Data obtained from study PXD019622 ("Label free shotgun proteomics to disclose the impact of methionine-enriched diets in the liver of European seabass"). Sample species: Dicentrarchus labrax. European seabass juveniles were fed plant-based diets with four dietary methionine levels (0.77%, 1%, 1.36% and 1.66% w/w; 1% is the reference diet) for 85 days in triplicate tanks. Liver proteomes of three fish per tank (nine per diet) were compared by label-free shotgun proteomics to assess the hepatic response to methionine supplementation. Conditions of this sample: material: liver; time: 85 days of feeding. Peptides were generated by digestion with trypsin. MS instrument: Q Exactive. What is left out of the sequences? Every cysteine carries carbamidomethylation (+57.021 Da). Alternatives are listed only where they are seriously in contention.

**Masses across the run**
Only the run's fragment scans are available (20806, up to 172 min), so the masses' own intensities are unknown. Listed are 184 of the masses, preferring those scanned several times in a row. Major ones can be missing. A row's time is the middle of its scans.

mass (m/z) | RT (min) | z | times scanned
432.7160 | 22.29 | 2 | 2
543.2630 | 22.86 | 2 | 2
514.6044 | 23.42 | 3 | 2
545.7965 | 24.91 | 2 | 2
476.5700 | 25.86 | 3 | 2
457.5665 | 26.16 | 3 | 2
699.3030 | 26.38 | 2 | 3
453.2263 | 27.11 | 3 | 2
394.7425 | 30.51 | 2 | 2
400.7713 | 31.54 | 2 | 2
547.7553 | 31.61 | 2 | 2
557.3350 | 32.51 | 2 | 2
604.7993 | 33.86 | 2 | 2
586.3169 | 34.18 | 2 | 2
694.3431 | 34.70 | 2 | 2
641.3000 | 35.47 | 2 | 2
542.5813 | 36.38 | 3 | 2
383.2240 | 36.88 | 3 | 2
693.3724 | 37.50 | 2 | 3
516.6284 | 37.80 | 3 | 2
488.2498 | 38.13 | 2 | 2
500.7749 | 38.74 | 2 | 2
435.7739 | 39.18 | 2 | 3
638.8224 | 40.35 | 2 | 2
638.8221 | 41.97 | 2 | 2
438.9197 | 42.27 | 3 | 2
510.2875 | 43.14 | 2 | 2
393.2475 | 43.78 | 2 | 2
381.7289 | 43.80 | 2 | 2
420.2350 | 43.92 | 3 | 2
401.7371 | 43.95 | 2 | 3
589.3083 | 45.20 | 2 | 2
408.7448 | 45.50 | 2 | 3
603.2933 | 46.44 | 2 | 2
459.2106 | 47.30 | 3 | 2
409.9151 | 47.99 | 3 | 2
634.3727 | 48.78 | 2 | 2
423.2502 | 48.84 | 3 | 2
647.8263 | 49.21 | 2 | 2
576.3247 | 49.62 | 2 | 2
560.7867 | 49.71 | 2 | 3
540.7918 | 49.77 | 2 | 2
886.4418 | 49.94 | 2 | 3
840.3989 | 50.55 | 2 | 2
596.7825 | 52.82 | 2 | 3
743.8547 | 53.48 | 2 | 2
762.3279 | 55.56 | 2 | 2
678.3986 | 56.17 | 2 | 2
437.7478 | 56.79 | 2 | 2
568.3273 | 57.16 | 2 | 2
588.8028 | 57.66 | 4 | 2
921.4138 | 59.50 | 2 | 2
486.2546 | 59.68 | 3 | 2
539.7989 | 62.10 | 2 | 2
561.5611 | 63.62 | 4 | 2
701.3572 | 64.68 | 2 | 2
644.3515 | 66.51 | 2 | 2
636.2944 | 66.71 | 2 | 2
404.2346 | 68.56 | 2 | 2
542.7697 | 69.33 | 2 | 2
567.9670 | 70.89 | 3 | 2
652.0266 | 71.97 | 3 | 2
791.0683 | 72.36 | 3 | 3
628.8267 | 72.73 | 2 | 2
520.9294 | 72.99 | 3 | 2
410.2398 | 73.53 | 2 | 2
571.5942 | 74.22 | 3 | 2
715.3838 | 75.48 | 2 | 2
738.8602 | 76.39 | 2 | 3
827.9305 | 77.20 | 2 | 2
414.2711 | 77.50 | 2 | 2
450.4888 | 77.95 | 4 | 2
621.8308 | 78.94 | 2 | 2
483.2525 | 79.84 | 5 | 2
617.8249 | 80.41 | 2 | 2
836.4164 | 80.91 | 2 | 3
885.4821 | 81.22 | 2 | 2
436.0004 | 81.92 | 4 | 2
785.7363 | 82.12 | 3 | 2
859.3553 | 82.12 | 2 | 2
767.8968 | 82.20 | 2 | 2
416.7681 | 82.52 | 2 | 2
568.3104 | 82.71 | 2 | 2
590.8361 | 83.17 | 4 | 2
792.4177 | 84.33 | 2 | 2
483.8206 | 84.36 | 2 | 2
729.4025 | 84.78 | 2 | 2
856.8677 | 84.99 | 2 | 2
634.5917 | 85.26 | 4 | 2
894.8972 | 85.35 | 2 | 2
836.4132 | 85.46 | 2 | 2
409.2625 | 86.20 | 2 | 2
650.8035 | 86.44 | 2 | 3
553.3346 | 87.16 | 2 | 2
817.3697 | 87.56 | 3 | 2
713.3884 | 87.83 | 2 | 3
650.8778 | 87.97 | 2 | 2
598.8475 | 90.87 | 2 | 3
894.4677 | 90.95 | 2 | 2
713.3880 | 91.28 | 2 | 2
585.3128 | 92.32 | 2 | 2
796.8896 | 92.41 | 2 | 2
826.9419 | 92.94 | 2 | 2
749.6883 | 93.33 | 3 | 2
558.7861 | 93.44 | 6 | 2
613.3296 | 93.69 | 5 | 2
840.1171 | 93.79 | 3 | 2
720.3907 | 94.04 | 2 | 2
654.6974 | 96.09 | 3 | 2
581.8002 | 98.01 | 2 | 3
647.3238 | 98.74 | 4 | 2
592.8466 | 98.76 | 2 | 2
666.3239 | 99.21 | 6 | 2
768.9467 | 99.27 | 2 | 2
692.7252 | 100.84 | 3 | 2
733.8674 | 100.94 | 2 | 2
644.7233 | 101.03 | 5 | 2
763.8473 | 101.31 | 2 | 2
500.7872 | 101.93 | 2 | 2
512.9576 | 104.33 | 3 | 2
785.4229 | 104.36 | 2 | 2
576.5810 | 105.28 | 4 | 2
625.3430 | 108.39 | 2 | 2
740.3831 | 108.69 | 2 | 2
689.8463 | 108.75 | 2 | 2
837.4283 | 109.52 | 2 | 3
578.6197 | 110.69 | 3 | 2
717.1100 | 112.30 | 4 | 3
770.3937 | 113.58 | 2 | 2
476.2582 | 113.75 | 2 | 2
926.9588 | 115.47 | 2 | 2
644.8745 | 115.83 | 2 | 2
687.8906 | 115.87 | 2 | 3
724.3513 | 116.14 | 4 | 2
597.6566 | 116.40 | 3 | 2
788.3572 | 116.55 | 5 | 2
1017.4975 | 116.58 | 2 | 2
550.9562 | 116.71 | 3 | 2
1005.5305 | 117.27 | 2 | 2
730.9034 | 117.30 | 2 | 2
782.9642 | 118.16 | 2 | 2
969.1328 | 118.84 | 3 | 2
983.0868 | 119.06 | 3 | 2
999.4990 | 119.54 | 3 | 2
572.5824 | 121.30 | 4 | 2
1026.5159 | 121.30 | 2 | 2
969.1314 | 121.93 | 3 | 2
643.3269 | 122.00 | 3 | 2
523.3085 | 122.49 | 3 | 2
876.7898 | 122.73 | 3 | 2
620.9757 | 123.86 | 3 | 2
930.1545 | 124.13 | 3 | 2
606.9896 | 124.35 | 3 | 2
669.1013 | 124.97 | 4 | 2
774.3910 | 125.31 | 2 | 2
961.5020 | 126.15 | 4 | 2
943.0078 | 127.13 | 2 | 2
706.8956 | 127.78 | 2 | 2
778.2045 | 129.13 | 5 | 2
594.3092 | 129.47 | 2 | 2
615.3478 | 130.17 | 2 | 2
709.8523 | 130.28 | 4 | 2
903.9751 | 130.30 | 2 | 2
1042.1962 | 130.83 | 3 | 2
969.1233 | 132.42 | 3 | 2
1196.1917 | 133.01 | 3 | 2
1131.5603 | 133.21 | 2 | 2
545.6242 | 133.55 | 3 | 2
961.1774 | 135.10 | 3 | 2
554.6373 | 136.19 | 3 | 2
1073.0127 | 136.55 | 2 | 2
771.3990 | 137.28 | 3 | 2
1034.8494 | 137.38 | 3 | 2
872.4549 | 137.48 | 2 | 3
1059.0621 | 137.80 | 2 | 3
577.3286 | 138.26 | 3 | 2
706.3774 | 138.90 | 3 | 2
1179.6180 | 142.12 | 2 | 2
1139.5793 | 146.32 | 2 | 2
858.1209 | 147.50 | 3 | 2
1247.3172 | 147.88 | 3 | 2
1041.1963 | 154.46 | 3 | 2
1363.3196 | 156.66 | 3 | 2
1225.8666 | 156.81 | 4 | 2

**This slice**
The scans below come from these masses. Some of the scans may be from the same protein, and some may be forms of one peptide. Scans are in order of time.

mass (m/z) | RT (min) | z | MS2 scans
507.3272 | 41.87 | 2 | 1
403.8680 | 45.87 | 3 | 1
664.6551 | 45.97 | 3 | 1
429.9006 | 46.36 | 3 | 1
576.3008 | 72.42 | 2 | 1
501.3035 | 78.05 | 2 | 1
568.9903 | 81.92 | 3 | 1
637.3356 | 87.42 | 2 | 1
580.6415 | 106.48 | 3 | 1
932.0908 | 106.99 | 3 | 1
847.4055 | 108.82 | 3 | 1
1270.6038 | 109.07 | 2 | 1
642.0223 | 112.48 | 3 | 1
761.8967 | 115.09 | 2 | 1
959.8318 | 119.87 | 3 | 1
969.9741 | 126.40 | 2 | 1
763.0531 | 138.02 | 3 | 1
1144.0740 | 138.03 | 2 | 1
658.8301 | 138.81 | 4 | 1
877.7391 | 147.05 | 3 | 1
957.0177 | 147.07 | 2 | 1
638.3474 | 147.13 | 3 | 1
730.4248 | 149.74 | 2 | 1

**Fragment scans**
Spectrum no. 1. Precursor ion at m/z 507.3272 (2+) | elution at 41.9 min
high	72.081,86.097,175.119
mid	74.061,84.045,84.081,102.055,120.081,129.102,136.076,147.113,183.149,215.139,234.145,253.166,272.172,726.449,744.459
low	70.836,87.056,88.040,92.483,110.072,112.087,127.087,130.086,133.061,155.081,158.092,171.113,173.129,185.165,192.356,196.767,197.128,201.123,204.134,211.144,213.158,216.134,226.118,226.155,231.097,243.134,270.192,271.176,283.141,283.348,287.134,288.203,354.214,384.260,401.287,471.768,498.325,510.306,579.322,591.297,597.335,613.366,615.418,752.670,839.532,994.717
Top hit: LRETILLR (very strong)
Source protein: Dipeptidyl peptidase 3 (dpp3, A0A8C4DG59)
Fragment annotation:
y_1	175.119
y_2	288.203
y_3	401.287
y_5	615.418
y_6	744.459
b_2	270.192
b_5	613.366
b_6	726.449
b_7	839.532
y_1-NH3	158.092
y_2-NH3	271.176
y_3-NH3	384.260
b_2-NH3	253.166
precursor-H2O²⁺	498.325
imm(T)	74.061
imm(E-H2O)	84.045
imm(L/I)	86.097
imm(E)	102.055
imm(R-NH3)	112.087

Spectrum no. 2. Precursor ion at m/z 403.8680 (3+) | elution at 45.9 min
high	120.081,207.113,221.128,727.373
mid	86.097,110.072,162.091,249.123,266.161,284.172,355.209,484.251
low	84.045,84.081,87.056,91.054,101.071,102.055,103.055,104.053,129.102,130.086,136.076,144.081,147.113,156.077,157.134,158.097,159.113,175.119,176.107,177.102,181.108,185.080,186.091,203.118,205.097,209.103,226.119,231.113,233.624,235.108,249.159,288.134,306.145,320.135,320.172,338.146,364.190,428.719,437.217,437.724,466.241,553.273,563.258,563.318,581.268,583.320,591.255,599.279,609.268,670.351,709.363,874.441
Top hit: SFTFGSVEAHK (very strong)
Source protein: Dipeptidyl peptidase 3 (dpp3, A0A8C4DG59)
Fragment annotation:
y_1	147.113
y_2	284.172
y_3	355.209
y_4	484.251
y_5	583.320
y_6	670.351
y_7	727.373
y_7²⁺	364.190
y_8	874.441
y_8²⁺	437.724
b_2	235.108
y_1-H2O	129.102
y_1-NH3	130.086
y_2-H2O	266.161
y_4-H2O	466.241
y_4-H2O²⁺	233.624
y_7-H2O	709.363
y_8-H2O²⁺	428.719
y_10-NH3²⁺	553.273
b_6-H2O	609.268
a_2	207.113
int(FG-CO)	177.102
int(AH-CO)	181.108
int(FG)	205.097
int(AH)	209.103
int(FT-CO)	221.128
int(FT-H2O)	231.113
int(FT)	249.123
int(TFG-H2O)	288.134
int(TFG)	306.145
int(EAH-H2O)	320.135
int(EAH)	338.146
int(VEAH)	437.217
imm(E-H2O)	84.045
imm(K-NH3)	84.081
imm(E)	102.055
imm(H)	110.072
imm(F)	120.081

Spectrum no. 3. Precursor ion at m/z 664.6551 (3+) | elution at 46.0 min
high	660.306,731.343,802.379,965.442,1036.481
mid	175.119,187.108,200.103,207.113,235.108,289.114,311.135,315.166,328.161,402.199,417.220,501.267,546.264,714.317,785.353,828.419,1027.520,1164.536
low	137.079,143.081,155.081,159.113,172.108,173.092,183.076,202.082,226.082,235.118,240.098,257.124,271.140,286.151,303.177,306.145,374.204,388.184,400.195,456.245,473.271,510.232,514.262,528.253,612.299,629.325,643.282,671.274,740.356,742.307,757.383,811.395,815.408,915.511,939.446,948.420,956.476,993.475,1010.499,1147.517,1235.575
Top hit: VSSNLQQAQAYAANENQR (very strong)
Source protein: Dipeptidyl peptidase 3 (dpp3, A0A8C4DG59)
Fragment annotation:
y_1	175.119
y_2	303.177
y_3	417.220
y_4	546.264
y_5	660.306
y_6	731.343
y_7	802.379
y_8	965.442
y_9	1036.481
y_10	1164.536
y_11	1235.575
b_2	187.108
b_4	388.184
b_5	501.267
b_6	629.325
b_7	757.383
b_8	828.419
b_9	956.476
b_10	1027.520
y_2-NH3	286.151
y_3-NH3	400.195
y_4-H2O	528.253
y_5-NH3	643.282
y_6-NH3	714.317
y_7-NH3	785.353
y_8-NH3	948.420
y_9-NH3²⁺	510.232
y_10-NH3	1147.517
b_6-NH3	612.299
b_7-NH3	740.356
b_8-NH3	811.395
b_9-NH3	939.446
b_10-NH3	1010.499
a_2	159.113
a_5	473.271
int(AA)	143.081
int(QA-CO)	172.108
int(QA)	200.103
int(SN)	202.082
int(AY-CO)	207.113
int(AY)	235.108
int(QQ)	257.124
int(AQA)	271.140
int(SSN)	289.114
int(AYA)	306.145
int(SNL)	315.166
int(QQA)	328.161
int(SSNL)	402.199

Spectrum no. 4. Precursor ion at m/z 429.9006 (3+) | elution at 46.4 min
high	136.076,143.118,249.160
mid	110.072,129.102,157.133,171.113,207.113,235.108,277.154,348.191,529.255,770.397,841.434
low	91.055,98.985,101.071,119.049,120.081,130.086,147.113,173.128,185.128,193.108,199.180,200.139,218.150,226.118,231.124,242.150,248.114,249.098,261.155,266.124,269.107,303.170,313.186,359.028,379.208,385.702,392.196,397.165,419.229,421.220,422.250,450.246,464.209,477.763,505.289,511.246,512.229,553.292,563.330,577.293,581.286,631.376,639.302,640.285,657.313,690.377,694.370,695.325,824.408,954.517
Top hit: VAYLALQHMNK (very strong)
Source protein: 15-hydroxyprostaglandin dehydrogenase [NAD(+)] (LOC127363653, A0A8C4EY90)
Fragment annotation:
y_1	147.113
y_2	261.155
y_3	392.196
y_4	529.255
y_5	657.313
y_6	770.397
y_6²⁺	385.702
y_7	841.434
y_7²⁺	421.220
y_8	954.517
y_8²⁺	477.763
b_2	171.113
b_6	631.376
y_1-H2O	129.102
y_1-NH3	130.086
y_4-H2O	511.246
y_4-NH3	512.229
y_5-NH3	640.285
y_7-NH3	824.408
a_2	143.118
int(LA-CO)	157.133
int(LA)	185.128
int(AY-CO)	207.113
int(AY)	235.108
int(LQ)	242.150
int(YL-CO)	249.160
int(QH)	266.124
int(HM)	269.107
int(YL)	277.154
int(ALQ)	313.186
int(AYL)	348.191
int(LQH)	379.208
int(QHM)	397.165
int(AYLA)	419.229
int(ALQH)	450.246
imm(Q)	101.071
imm(H)	110.072
imm(Y)	136.076

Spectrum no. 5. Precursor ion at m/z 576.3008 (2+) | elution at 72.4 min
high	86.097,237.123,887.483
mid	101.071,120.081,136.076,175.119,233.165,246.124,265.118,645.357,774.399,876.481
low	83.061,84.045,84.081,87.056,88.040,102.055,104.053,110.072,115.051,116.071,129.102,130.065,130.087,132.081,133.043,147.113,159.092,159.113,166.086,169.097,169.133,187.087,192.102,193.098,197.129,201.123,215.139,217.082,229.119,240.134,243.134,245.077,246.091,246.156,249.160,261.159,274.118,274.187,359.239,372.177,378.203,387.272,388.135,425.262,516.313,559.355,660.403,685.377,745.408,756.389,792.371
Top hit: TYLEEELVR (very strong)
Source protein: Kinase (itpka, A0A8P4GF08)
Fragment annotation:
y_1	175.119
y_2	274.187
y_3	387.272
y_4	516.313
y_5	645.357
y_6	774.399
y_7	887.483
b_2	265.118
b_3	378.203
y_6-H2O	756.389
a_2	237.123
int(LE-CO)	215.139
int(LE)	243.134
int(LEE)	372.177
int(EEE)	388.135
imm(E-H2O)	84.045
imm(L/I)	86.097
imm(E)	102.055
imm(Y)	136.076

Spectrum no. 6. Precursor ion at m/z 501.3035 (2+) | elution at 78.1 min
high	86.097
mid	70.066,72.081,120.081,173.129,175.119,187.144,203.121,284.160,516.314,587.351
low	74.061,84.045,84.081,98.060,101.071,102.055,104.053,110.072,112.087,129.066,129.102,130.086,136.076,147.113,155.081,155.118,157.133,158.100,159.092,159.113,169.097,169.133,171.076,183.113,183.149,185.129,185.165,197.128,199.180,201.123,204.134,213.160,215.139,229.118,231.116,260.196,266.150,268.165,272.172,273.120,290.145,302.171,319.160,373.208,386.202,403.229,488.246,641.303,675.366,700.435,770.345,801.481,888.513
Top hit: ISTIAILDR (very strong)
Source protein: Cadherin 2, type 1, N-cadherin (neuronal) (LOC127350795, A0A8C4F3W2)
Fragment annotation:
y_1	175.119
y_2	290.145
y_3	403.229
y_4	516.314
y_5	587.351
y_6	700.435
y_7	801.481
y_8	888.513
b_2	201.123
b_3	302.171
y_2-NH3	273.120
y_3-NH3	386.202
b_2-H2O	183.113
b_3-H2O	284.160
a_2	173.129
int(IA-CO)	157.133
int(IA)	185.129
int(TI-CO)	187.144
int(TI-H2O)	197.128
int(TI)	215.139
int(LD)	229.118
int(STIA)	373.208
imm(T)	74.061
imm(L/I)	86.097
imm(R-NH3)	112.087

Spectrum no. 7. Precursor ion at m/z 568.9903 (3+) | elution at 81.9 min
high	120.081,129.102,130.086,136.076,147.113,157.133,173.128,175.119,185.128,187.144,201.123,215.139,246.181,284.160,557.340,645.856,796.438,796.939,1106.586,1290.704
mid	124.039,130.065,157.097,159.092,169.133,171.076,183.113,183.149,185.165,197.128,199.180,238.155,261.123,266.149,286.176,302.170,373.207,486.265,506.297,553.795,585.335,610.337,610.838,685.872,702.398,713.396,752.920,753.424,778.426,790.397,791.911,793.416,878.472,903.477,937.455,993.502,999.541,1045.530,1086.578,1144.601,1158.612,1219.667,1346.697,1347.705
Against scan 6, the neutral mass is about 703.36 Da heavier. The peaks in common include scan 6's b_2 and b_3. Moved by the same mass: that scan's y_1 to 878.472 (y_7 here), y_2 to 993.502 (y_8 here), y_3 to 1106.586 (y_9 here), y_4 to 1219.667 (y_10 here), y_5 to 1290.704 (y_11 here).
Top hit: ISTIAILDRESPYVK (very strong)
Source protein: Cadherin 2, type 1, N-cadherin (neuronal) (LOC127350795, A0A8C4F3W2)
Fragment annotation:
y_1	147.113
y_2	246.181
y_4	506.297
y_7	878.472
y_8	993.502
y_9	1106.586
y_9²⁺	553.795
y_10	1219.667
y_10²⁺	610.337
y_11	1290.704
y_11²⁺	645.856
y_12²⁺	702.398
y_13²⁺	752.920
y_14²⁺	796.438
b_2	201.123
b_3	302.170
y_1-H2O	129.102
y_1-NH3	130.086
b_2-H2O	183.113
b_3-H2O	284.160
a_2	173.128
int(IA-CO)	157.133
int(IA)	185.128
int(TI-CO)	187.144
int(TI-H2O)	197.128
int(TI)	215.139
int(PY)	261.123
int(TIA)	286.176
int(STIA)	373.207
imm(Y)	136.076
y_10²⁺ isotope	610.838
y_13²⁺ isotope	753.424
y_14²⁺ isotope	796.939

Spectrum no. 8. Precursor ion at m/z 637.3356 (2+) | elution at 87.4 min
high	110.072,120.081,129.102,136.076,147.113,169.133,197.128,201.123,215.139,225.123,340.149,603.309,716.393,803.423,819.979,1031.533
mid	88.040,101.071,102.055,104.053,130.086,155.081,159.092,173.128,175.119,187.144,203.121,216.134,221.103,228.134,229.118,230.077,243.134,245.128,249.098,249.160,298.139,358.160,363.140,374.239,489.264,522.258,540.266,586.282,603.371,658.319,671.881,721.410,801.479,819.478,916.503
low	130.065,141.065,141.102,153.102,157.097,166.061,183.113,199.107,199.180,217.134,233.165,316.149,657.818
Top hit: ELDLSINDNLK (very strong)
Source protein: a variant or close relative of NACHT, LRR and PYD domains-containing protein 12 (A0A8C4HEG7)
Fragment annotation:
y_1	147.113
y_3	374.239
y_4	489.264
y_5	603.309
y_6	716.393
y_7	803.423
y_8	916.503
y_9	1031.533
b_2	243.134
b_3	358.160
y_1-H2O	129.102
y_1-NH3	130.086
y_5-NH3	586.282
b_2-H2O	225.123
b_3-H2O	340.149
b_5-H2O	540.266
a_1	102.055
a_2	215.139
int(DLS-H2O)	298.139
int(DLS)	316.149
imm(D)	88.040

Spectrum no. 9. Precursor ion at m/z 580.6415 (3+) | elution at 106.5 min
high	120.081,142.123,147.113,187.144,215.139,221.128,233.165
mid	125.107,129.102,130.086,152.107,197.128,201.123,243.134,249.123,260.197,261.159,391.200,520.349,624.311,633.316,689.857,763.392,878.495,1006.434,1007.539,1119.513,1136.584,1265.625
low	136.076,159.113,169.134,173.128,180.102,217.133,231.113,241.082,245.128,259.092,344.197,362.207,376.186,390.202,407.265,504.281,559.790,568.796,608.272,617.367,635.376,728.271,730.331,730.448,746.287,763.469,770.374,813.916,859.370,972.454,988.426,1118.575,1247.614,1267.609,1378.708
Top hit: LTFLEEEDKDLFIK (very strong)
Source protein: Dipeptidyl peptidase 3 (dpp3, A0A8C4DG59)
Fragment annotation:
y_1	147.113
y_2	260.197
y_3	407.265
y_4	520.349
y_5	635.376
y_6	763.469
y_7	878.495
y_8	1007.539
y_9	1136.584
y_9²⁺	568.796
y_10	1265.625
y_10²⁺	633.316
y_11	1378.708
y_11²⁺	689.857
y_12²⁺	763.392
y_13²⁺	813.916
b_2	215.139
b_3	362.207
y_1-H2O	129.102
y_1-NH3	130.086
y_5-H2O	617.367
y_9-H2O	1118.575
y_9-H2O²⁺	559.790
y_10-H2O	1247.614
y_10-H2O²⁺	624.311
b_2-H2O	197.128
b_3-H2O	344.197
a_2	187.144
int(TF-CO)	221.128
int(TF-H2O)	231.113
int(FL-CO)	233.165
int(EE-H2O)	241.082
int(LE)	243.134
int(TF)	249.123
int(EE)	259.092
int(FL)	261.159
int(DLF)	376.186
int(FLE)	390.202
int(KDLF)	504.281
imm(F)	120.081

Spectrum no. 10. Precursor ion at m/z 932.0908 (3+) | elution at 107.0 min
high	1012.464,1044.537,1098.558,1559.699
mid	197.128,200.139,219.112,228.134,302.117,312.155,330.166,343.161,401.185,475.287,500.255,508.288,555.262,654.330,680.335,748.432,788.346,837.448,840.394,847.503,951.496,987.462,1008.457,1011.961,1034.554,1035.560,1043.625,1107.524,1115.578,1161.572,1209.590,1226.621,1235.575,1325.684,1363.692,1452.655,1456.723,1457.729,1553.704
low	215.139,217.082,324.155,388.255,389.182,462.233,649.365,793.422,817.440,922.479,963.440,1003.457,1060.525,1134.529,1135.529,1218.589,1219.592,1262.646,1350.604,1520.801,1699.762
Top hit: ITDVNDNPPEFTTDTFFGEVHENR (very strong)
Source protein: Cadherin 2, type 1, N-cadherin (neuronal) (LOC127350795, A0A8C4F3W2)
Fragment annotation:
y_4	555.262
y_5	654.330
y_7	840.394
y_8	987.462
y_9	1134.529
y_10	1235.575
y_11	1350.604
y_14	1699.762
y_16²⁺	963.440
y_17²⁺	1011.961
b_2	215.139
b_3	330.166
y_17-NH3²⁺	1003.457
b_2-H2O	197.128
b_3-H2O	312.155
int(PPE)	324.155
y_17²⁺ isotope	1012.464
y_9 isotope	1135.529

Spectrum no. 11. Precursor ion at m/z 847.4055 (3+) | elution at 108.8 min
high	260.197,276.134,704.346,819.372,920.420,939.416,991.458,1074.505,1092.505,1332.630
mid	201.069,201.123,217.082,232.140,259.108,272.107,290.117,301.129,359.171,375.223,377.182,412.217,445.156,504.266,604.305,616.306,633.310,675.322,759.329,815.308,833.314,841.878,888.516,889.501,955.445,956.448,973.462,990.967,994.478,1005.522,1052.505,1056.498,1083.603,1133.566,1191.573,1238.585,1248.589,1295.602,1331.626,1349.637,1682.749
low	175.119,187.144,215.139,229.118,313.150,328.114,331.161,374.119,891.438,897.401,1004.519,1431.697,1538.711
Top hit: FQTIYHTLEDTVTATDAEEDLK (very strong)
Source protein: Protein kinase C and casein kinase substrate in neurons 2 (pacsin2, A0A8C4ISG3)
Fragment annotation:
y_2	260.197
y_3	375.223
y_4	504.266
y_5	633.310
y_6	704.346
y_7	819.372
y_8	920.420
y_9	991.458
y_10	1092.505
y_11	1191.573
b_2	276.134
b_3	377.182
b_7	891.438
b_8	1004.519
b_9	1133.566
b_10	1248.589
b_11	1349.637
b_11²⁺	675.322
b_2-NH3	259.108
b_3-H2O	359.171
b_11-H2O	1331.626
int(TI-CO)	187.144
int(TV)	201.123
int(TI)	215.139
int(DT)	217.082
int(DL)	229.118
int(YH)	301.129
int(EED)	374.119
int(DAEE)	445.156
b_11-H2O isotope	1332.630

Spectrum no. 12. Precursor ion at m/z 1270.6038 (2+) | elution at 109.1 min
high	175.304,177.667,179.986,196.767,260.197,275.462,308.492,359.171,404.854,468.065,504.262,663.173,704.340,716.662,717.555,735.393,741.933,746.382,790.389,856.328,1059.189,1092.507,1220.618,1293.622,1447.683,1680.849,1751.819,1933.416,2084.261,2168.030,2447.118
Same neutral mass as scan 11, at another charge and at about the same time. Recurring here: scan 11's y_2, y_4, y_6 and y_10.
Top hit: FQTIYHTLEDTVTATDAEEDLK (weak)
Source protein: Protein kinase C and casein kinase substrate in neurons 2 (pacsin2, A0A8C4ISG3), if the peptide is right
Fragment annotation:
y_2	260.197
y_4	504.262
y_6	704.340
y_10	1092.507
b_6	790.389
b_3-H2O	359.171

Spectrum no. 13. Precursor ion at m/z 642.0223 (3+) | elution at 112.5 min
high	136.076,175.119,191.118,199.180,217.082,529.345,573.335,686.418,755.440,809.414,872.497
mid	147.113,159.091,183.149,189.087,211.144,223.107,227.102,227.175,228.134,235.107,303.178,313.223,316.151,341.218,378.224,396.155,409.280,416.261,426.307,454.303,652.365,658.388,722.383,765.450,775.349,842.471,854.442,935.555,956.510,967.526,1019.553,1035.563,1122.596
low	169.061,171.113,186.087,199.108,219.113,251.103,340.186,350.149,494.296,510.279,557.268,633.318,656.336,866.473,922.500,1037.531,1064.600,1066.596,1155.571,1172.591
Top hit: LLGGLLGQTDNSPEIIQR (weak); or LLGGLLGQTDNSPEILQR (weak)
I/L variants: identical fragment masses.
Source protein: NACHT, LRR and PYD domains-containing protein 12 (A0A8C4HEG7)
Fragment annotation (top candidate):
y_1	175.119
y_2	303.178
y_3	416.261
y_4	529.345
y_5	658.388
y_6	755.440
y_6²⁺	378.224
y_7	842.471
y_8	956.510
y_10	1172.591
b_2	227.175
b_4	341.218
b_5	454.303
y_10-NH3	1155.571
a_2	199.180
a_4	313.223
a_5	426.307
int(LGG)	228.134
int(PEI)	340.186
Probable second peptide in the scan: SEVISCIFSLK (2+, m/z 641.84): y_1 147.113, b_2 217.082, b_3 316.151, y_4 494.296, y_7 854.442, y_8 967.526, y_9 1066.596

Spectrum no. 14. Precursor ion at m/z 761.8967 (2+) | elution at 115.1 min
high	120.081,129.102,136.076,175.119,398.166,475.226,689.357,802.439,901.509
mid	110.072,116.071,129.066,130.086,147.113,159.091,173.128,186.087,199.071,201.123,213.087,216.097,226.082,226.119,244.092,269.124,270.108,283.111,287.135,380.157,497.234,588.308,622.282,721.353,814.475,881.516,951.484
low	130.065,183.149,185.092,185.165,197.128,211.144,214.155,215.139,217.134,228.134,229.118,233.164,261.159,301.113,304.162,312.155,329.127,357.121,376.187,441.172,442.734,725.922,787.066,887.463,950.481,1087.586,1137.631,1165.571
Top hit: no confident match

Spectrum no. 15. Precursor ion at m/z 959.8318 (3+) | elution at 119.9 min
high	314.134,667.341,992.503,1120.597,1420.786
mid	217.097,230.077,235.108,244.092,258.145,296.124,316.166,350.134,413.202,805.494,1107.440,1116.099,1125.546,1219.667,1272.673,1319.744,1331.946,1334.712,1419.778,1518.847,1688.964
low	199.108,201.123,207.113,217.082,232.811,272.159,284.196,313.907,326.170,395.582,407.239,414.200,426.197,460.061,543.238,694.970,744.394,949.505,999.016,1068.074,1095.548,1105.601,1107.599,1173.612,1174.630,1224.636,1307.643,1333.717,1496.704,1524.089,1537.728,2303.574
Top hit: FSVPTDPTTNEGLVTVVKPIDYEISR (strong)
Source protein: a variant or close relative of Cadherin 2, type 1, N-cadherin (neuronal) (LOC127350795, A0A8C4F3W2)
Fragment annotation:
y_5	667.341
y_8	992.503
y_9	1120.597
y_10	1219.667
y_12	1419.778
y_13	1518.847
y_15	1688.964
y_20²⁺	1116.099
y_21²⁺	1173.612
y_23²⁺	1272.673
b_2	235.108
b_2-H2O	217.097
b_3-H2O	316.166
a_2	207.113
int(PT)	199.108
int(VT)	201.123
int(TD)	217.082
int(NE)	244.092
int(PTD-H2O)	296.124
int(PTD)	314.134
int(PID)	326.170
int(VPTD)	413.202
int(PTTN)	414.200
int(PTTNE)	543.238
y_12 isotope	1420.786

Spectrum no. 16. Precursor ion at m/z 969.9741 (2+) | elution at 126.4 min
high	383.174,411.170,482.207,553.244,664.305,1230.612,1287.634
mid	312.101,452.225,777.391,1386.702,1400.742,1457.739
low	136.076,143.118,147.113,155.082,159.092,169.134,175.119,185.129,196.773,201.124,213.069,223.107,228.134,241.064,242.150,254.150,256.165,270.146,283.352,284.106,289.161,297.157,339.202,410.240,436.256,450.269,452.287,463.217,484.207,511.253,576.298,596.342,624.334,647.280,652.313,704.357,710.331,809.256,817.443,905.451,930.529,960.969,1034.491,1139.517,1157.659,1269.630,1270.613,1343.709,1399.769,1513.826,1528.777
Top hit: no confident match

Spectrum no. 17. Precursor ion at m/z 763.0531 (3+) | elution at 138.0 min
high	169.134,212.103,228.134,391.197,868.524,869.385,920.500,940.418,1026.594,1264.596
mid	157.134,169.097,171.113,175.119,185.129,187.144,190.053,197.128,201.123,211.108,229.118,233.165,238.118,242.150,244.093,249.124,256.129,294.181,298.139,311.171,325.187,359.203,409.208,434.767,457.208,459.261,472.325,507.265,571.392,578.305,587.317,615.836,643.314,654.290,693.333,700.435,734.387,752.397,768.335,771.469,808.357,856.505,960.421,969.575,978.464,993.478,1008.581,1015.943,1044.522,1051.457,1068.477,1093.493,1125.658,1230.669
Top hit: INYLTFIGTPVQATNMNDFK (very strong)
Source protein: Thioredoxin-like protein 1 (txnl1, A0A8C4DQ79)
Fragment annotation:
y_2	294.181
y_3	409.208
y_5	654.290
y_6	768.335
y_7	869.385
y_8	940.418
y_9	1068.477
y_11	1264.596
b_2	228.134
b_3	391.197
b_6	752.397
y_9-NH3	1051.457
b_2-NH3	211.108
b_5-H2O	587.317
b_6-H2O	734.387
int(GTP-H2O)	238.118
int(GTP)	256.129
int(PVQ)	325.187

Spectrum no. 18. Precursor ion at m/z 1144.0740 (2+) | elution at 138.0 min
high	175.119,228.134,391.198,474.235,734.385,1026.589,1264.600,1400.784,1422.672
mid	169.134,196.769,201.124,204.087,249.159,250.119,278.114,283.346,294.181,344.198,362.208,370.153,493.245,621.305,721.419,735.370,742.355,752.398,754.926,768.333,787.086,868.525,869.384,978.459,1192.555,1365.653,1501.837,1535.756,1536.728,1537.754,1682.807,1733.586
Same neutral mass as scan 17, at another charge and at about the same time. The peaks in common include scan 17's b_2, b_3, b_6, y_2, y_6, y_7 and y_11.
Top hit: INYLTFIGTPVQATNMNDFK (very strong)
Source protein: Thioredoxin-like protein 1 (txnl1, A0A8C4DQ79)
Fragment annotation:
y_2	294.181
y_6	768.333
y_7	869.384
y_11	1264.600
y_12	1365.653
y_13	1422.672
y_14	1535.756
y_15	1682.807
b_2	228.134
b_3	391.198
b_6	752.398
b_6-H2O	734.385
b_6-NH3	735.370
int(NY-CO)	250.119
int(NY)	278.114
int(LTF-H2O)	344.198
int(LTF)	362.208

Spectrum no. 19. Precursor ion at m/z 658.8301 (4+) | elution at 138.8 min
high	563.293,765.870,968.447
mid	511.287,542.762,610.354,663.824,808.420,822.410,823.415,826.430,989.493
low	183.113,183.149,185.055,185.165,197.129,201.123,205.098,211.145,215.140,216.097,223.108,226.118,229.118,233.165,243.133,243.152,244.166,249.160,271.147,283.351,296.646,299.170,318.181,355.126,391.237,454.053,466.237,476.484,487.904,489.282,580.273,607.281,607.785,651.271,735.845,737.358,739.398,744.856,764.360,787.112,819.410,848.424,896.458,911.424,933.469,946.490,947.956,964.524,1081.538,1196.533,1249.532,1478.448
Top hit: DKGPIVESYIGFIESYRDPFGSR (very strong)
Source protein: Dipeptidyl peptidase 3 (dpp3, A0A8C4DG59)
Fragment annotation:
y_4	466.237
y_5	563.293
y_9²⁺	542.762
y_10²⁺	607.281
y_11²⁺	663.824
y_12²⁺	737.358
y_13²⁺	765.870
y_14²⁺	822.410
b_5	511.287
b_6	610.354
b_7	739.398
b_8	826.430
b_9	989.493
y_10-NH3	1196.533
b_2-H2O	226.118
b_8-H2O	808.420
int(PI-CO)	183.149
int(VE-CO)	201.123
int(GF)	205.098
int(PI)	211.145
int(IE-CO)	215.140
int(VE)	229.118
int(IE)	243.133
int(IGF)	318.181
y_10²⁺ isotope	607.785

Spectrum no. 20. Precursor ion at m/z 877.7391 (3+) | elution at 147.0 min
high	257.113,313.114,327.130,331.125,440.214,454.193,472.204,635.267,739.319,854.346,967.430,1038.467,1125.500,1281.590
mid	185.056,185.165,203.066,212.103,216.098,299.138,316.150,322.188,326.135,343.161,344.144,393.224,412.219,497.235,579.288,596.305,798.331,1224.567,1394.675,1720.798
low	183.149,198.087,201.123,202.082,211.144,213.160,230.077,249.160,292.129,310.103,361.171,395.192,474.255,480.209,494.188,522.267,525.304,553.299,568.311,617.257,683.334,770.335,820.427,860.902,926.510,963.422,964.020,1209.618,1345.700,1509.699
Top hit: (+42.01)-VDSQYYLPNDIGVSALDCGEAFR (very strong)
Source protein: Dipeptidyl peptidase 3 (dpp3, A0A8C4DG59)
Fragment annotation:
y_2	322.188
y_3	393.224
y_4	522.267
y_5	579.288
y_6	739.319
y_7	854.346
y_8	967.430
y_9	1038.467
y_10	1125.500
y_11	1224.567
y_12	1281.590
y_13	1394.675
y_14	1509.699
y_16	1720.798
y_16²⁺	860.902
b_2	257.113
b_3	344.144
b_4	472.204
b_5	635.267
b_6	798.331
b_3-H2O	326.135
b_4-H2O	454.193
b_5-H2O	617.257
a_3	316.150
a_6	770.335
int(LP-CO)	183.149
int(DS-H2O)	185.056
int(SQ-H2O)	198.087
int(ND-CO)	202.082
int(DS)	203.066
int(LP)	211.144
int(PN)	212.103
int(SQ)	216.098
int(ND)	230.077
int(QY)	292.129
int(DSQ-H2O)	313.114
int(PND)	327.130
int(DSQ)	331.125
int(NDI)	343.161
int(LPND)	440.214
int(DSQY)	494.188
int(PNDIG)	497.235
int(PNDIGV)	596.305

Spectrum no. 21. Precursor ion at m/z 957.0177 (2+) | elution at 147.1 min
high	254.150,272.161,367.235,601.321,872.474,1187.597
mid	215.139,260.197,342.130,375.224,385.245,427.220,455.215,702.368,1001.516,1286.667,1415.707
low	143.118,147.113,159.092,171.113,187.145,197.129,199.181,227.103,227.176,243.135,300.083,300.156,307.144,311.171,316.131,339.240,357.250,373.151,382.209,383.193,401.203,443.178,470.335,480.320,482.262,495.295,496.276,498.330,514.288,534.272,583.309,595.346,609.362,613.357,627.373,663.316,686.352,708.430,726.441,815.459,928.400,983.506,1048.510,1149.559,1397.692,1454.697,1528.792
Top hit: GLTLIEVWEGLTPEDIK (very strong)
Source protein: Succinyl-CoA:3-ketoacid-coenzyme A transferase (oxct1a, A0A8C4H571)
Fragment annotation:
y_1	147.113
y_2	260.197
y_3	375.224
y_5	601.321
y_6	702.368
y_7	815.459
y_8	872.474
y_9	1001.516
y_10	1187.597
y_11	1286.667
y_12	1415.707
y_13	1528.792
b_2	171.113
b_3	272.161
b_4	385.245
b_5	498.330
b_6	627.373
b_7	726.441
y_5-H2O	583.309
y_9-H2O	983.506
y_12-H2O	1397.692
b_3-H2O	254.150
b_4-H2O	367.235
b_5-H2O	480.320
b_6-H2O	609.362
b_7-H2O	708.430
a_2	143.118
a_4	357.250
a_5	470.335
int(LT-CO)	187.145
int(LT-H2O)	197.129
int(LI-CO)	199.181
int(LT)	215.139
int(PE)	227.103
int(LI)	227.176
int(IE)	243.135
int(EGL)	300.156
int(WE)	316.131
int(PED)	342.130
int(WEG)	373.151
int(EGLT)	401.203
int(TPED)	443.178
int(PEDI)	455.215
imm(W)	159.092
Probable second peptide in the scan: AASVAALLGTELESVGTFTGSQLEGGICK (3+, m/z 956.16): y_2 307.144, y_5 534.272, y_6 663.316, y_10 1048.510, y_11 1149.559, y_14 1454.697

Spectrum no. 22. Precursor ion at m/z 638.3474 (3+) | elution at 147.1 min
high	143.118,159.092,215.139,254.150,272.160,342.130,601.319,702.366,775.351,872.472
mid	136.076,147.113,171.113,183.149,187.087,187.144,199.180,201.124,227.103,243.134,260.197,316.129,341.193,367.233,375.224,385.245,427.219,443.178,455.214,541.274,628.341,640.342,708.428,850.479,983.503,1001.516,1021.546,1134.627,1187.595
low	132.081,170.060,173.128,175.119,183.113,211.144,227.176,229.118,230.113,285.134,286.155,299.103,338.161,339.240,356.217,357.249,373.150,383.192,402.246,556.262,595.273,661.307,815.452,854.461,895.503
Same neutral mass as scan 21, in a different charge state and at about the same time. The peaks in common include scan 21's y_2, y_3, y_5, y_6, y_7, y_8, y_9 and y_10.
Top hit: GLTLIEVWEGLTPEDIK (very strong)
Source protein: Succinyl-CoA:3-ketoacid-coenzyme A transferase (oxct1a, A0A8C4H571)
Fragment annotation:
y_1	147.113
y_2	260.197
y_3	375.224
y_5	601.319
y_6	702.366
y_7	815.452
y_8	872.472
y_9	1001.516
y_10	1187.595
b_2	171.113
b_3	272.160
b_4	385.245
y_8-H2O	854.461
y_9-H2O	983.503
b_3-H2O	254.150
b_4-H2O	367.233
b_7-H2O	708.428
a_2	143.118
a_4	357.249
int(LT-CO)	187.144
int(LI-CO)	199.180
int(EV-CO)	201.124
int(LT)	215.139
int(PE)	227.103
int(LI)	227.176
int(EV)	229.118
int(IE)	243.134
int(VW)	286.155
int(WE)	316.129
int(PED)	342.130
int(LIE)	356.217
int(WEG)	373.150
int(TPED)	443.178
int(PEDI)	455.214
imm(W)	159.092

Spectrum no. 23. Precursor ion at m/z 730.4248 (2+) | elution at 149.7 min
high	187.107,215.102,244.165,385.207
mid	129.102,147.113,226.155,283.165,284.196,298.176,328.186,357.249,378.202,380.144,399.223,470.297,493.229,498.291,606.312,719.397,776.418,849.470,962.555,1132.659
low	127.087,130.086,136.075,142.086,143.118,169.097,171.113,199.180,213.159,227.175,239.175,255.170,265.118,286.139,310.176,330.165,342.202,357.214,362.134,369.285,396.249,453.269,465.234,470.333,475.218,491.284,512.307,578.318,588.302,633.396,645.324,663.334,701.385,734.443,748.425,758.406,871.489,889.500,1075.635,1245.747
Top hit: DVLGLLDTYLIPK (very strong)
Source protein: 14-3-3 domain-containing protein (LOC127366403, A0A8P4G6V3)
Fragment annotation:
y_1	147.113
y_2	244.165
y_3	357.249
y_4	470.333
y_5	633.396
y_6	734.443
y_7	849.470
y_8	962.555
y_9	1075.635
y_10	1132.659
y_11	1245.747
b_2	215.102
b_3	328.186
b_4	385.207
b_5	498.291
y_1-H2O	129.102
y_1-NH3	130.086
y_2-H2O	226.155
b_3-H2O	310.176
a_2	187.107
a_4	357.214
a_5	470.297
int(LG-CO)	143.118
int(LG)	171.113
int(LL-CO)	199.180
int(VL)	213.159
int(LL)	227.175
int(TY)	265.118
int(LGL)	284.196
int(LDT)	330.165
int(LLD)	342.202
int(DTY-H2O)	362.134
int(TYL)	378.202
int(DTY)	380.144
int(GLLD)	399.223
int(TYLI)	491.284
int(LDTY)	493.229
imm(Y)	136.075

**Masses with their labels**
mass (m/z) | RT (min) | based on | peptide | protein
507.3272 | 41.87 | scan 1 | LRETILLR | dpp3
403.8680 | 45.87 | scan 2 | SFTFGSVEAHK | dpp3
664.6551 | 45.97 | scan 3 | VSSNLQQAQAYAANENQR | dpp3
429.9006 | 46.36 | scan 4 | VAYLALQHMNK | 15-hydroxyprostaglandin dehydrogenase [NAD(+)] (A0A8C4EY90)
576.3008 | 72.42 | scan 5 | TYLEEELVR | itpka
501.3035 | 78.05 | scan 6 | ISTIAILDR | Cadherin 2, type 1, N-cadherin (neuronal) (A0A8C4F3W2)
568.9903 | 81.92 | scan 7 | ISTIAILDRESPYVK | Cadherin 2, type 1, N-cadherin (neuronal) (A0A8C4F3W2)
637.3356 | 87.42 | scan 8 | ELDLSINDNLK | a variant or close relative of NACHT, LRR and PYD domains-containing protein 12 (A0A8C4HEG7)
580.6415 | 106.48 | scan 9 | LTFLEEEDKDLFIK | dpp3
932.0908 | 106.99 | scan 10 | ITDVNDNPPEFTTDTFFGEVHENR | Cadherin 2, type 1, N-cadherin (neuronal) (A0A8C4F3W2)
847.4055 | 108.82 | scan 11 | FQTIYHTLEDTVTATDAEEDLK | pacsin2
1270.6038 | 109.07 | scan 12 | FQTIYHTLEDTVTATDAEEDLK (uncertain) | pacsin2, if the peptide is right
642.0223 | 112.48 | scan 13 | LLGGLLGQTDNSPEIIQR (I or L uncertain) | NACHT, LRR and PYD domains-containing protein 12 (A0A8C4HEG7)
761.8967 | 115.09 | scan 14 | unknown | -
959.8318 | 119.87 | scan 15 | FSVPTDPTTNEGLVTVVKPIDYEISR | a variant or close relative of Cadherin 2, type 1, N-cadherin (neuronal) (A0A8C4F3W2)
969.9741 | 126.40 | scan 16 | unknown | -
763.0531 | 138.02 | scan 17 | INYLTFIGTPVQATNMNDFK | txnl1
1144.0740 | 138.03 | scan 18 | INYLTFIGTPVQATNMNDFK | txnl1
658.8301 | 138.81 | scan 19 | DKGPIVESYIGFIESYRDPFGSR | dpp3
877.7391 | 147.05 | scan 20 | (+42.01)-VDSQYYLPNDIGVSALDCGEAFR | dpp3
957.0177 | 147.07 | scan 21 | GLTLIEVWEGLTPEDIK | oxct1a
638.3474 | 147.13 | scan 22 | GLTLIEVWEGLTPEDIK | oxct1a
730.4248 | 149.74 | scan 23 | DVLGLLDTYLIPK | 14-3-3 domain-containing protein (A0A8P4G6V3)

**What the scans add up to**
- Scans 1, 2, 3, 9, 19 and 20: 6 peptides of Dipeptidyl peptidase 3 (dpp3, A0A8C4DG59). These scans cover residues 61-83, 316-333, 342-352, 361-383, 482-495 and 716-723 of its 785 residues.
- Scans 6, 7, 10 and 15: 4 peptides of Cadherin 2, type 1, N-cadherin (neuronal) (LOC127350795, A0A8C4F3W2) or of its close relatives.
- Scans 8 and 13: 2 peptides of NACHT, LRR and PYD domains-containing protein 12 (A0A8C4HEG7) or of its close relatives.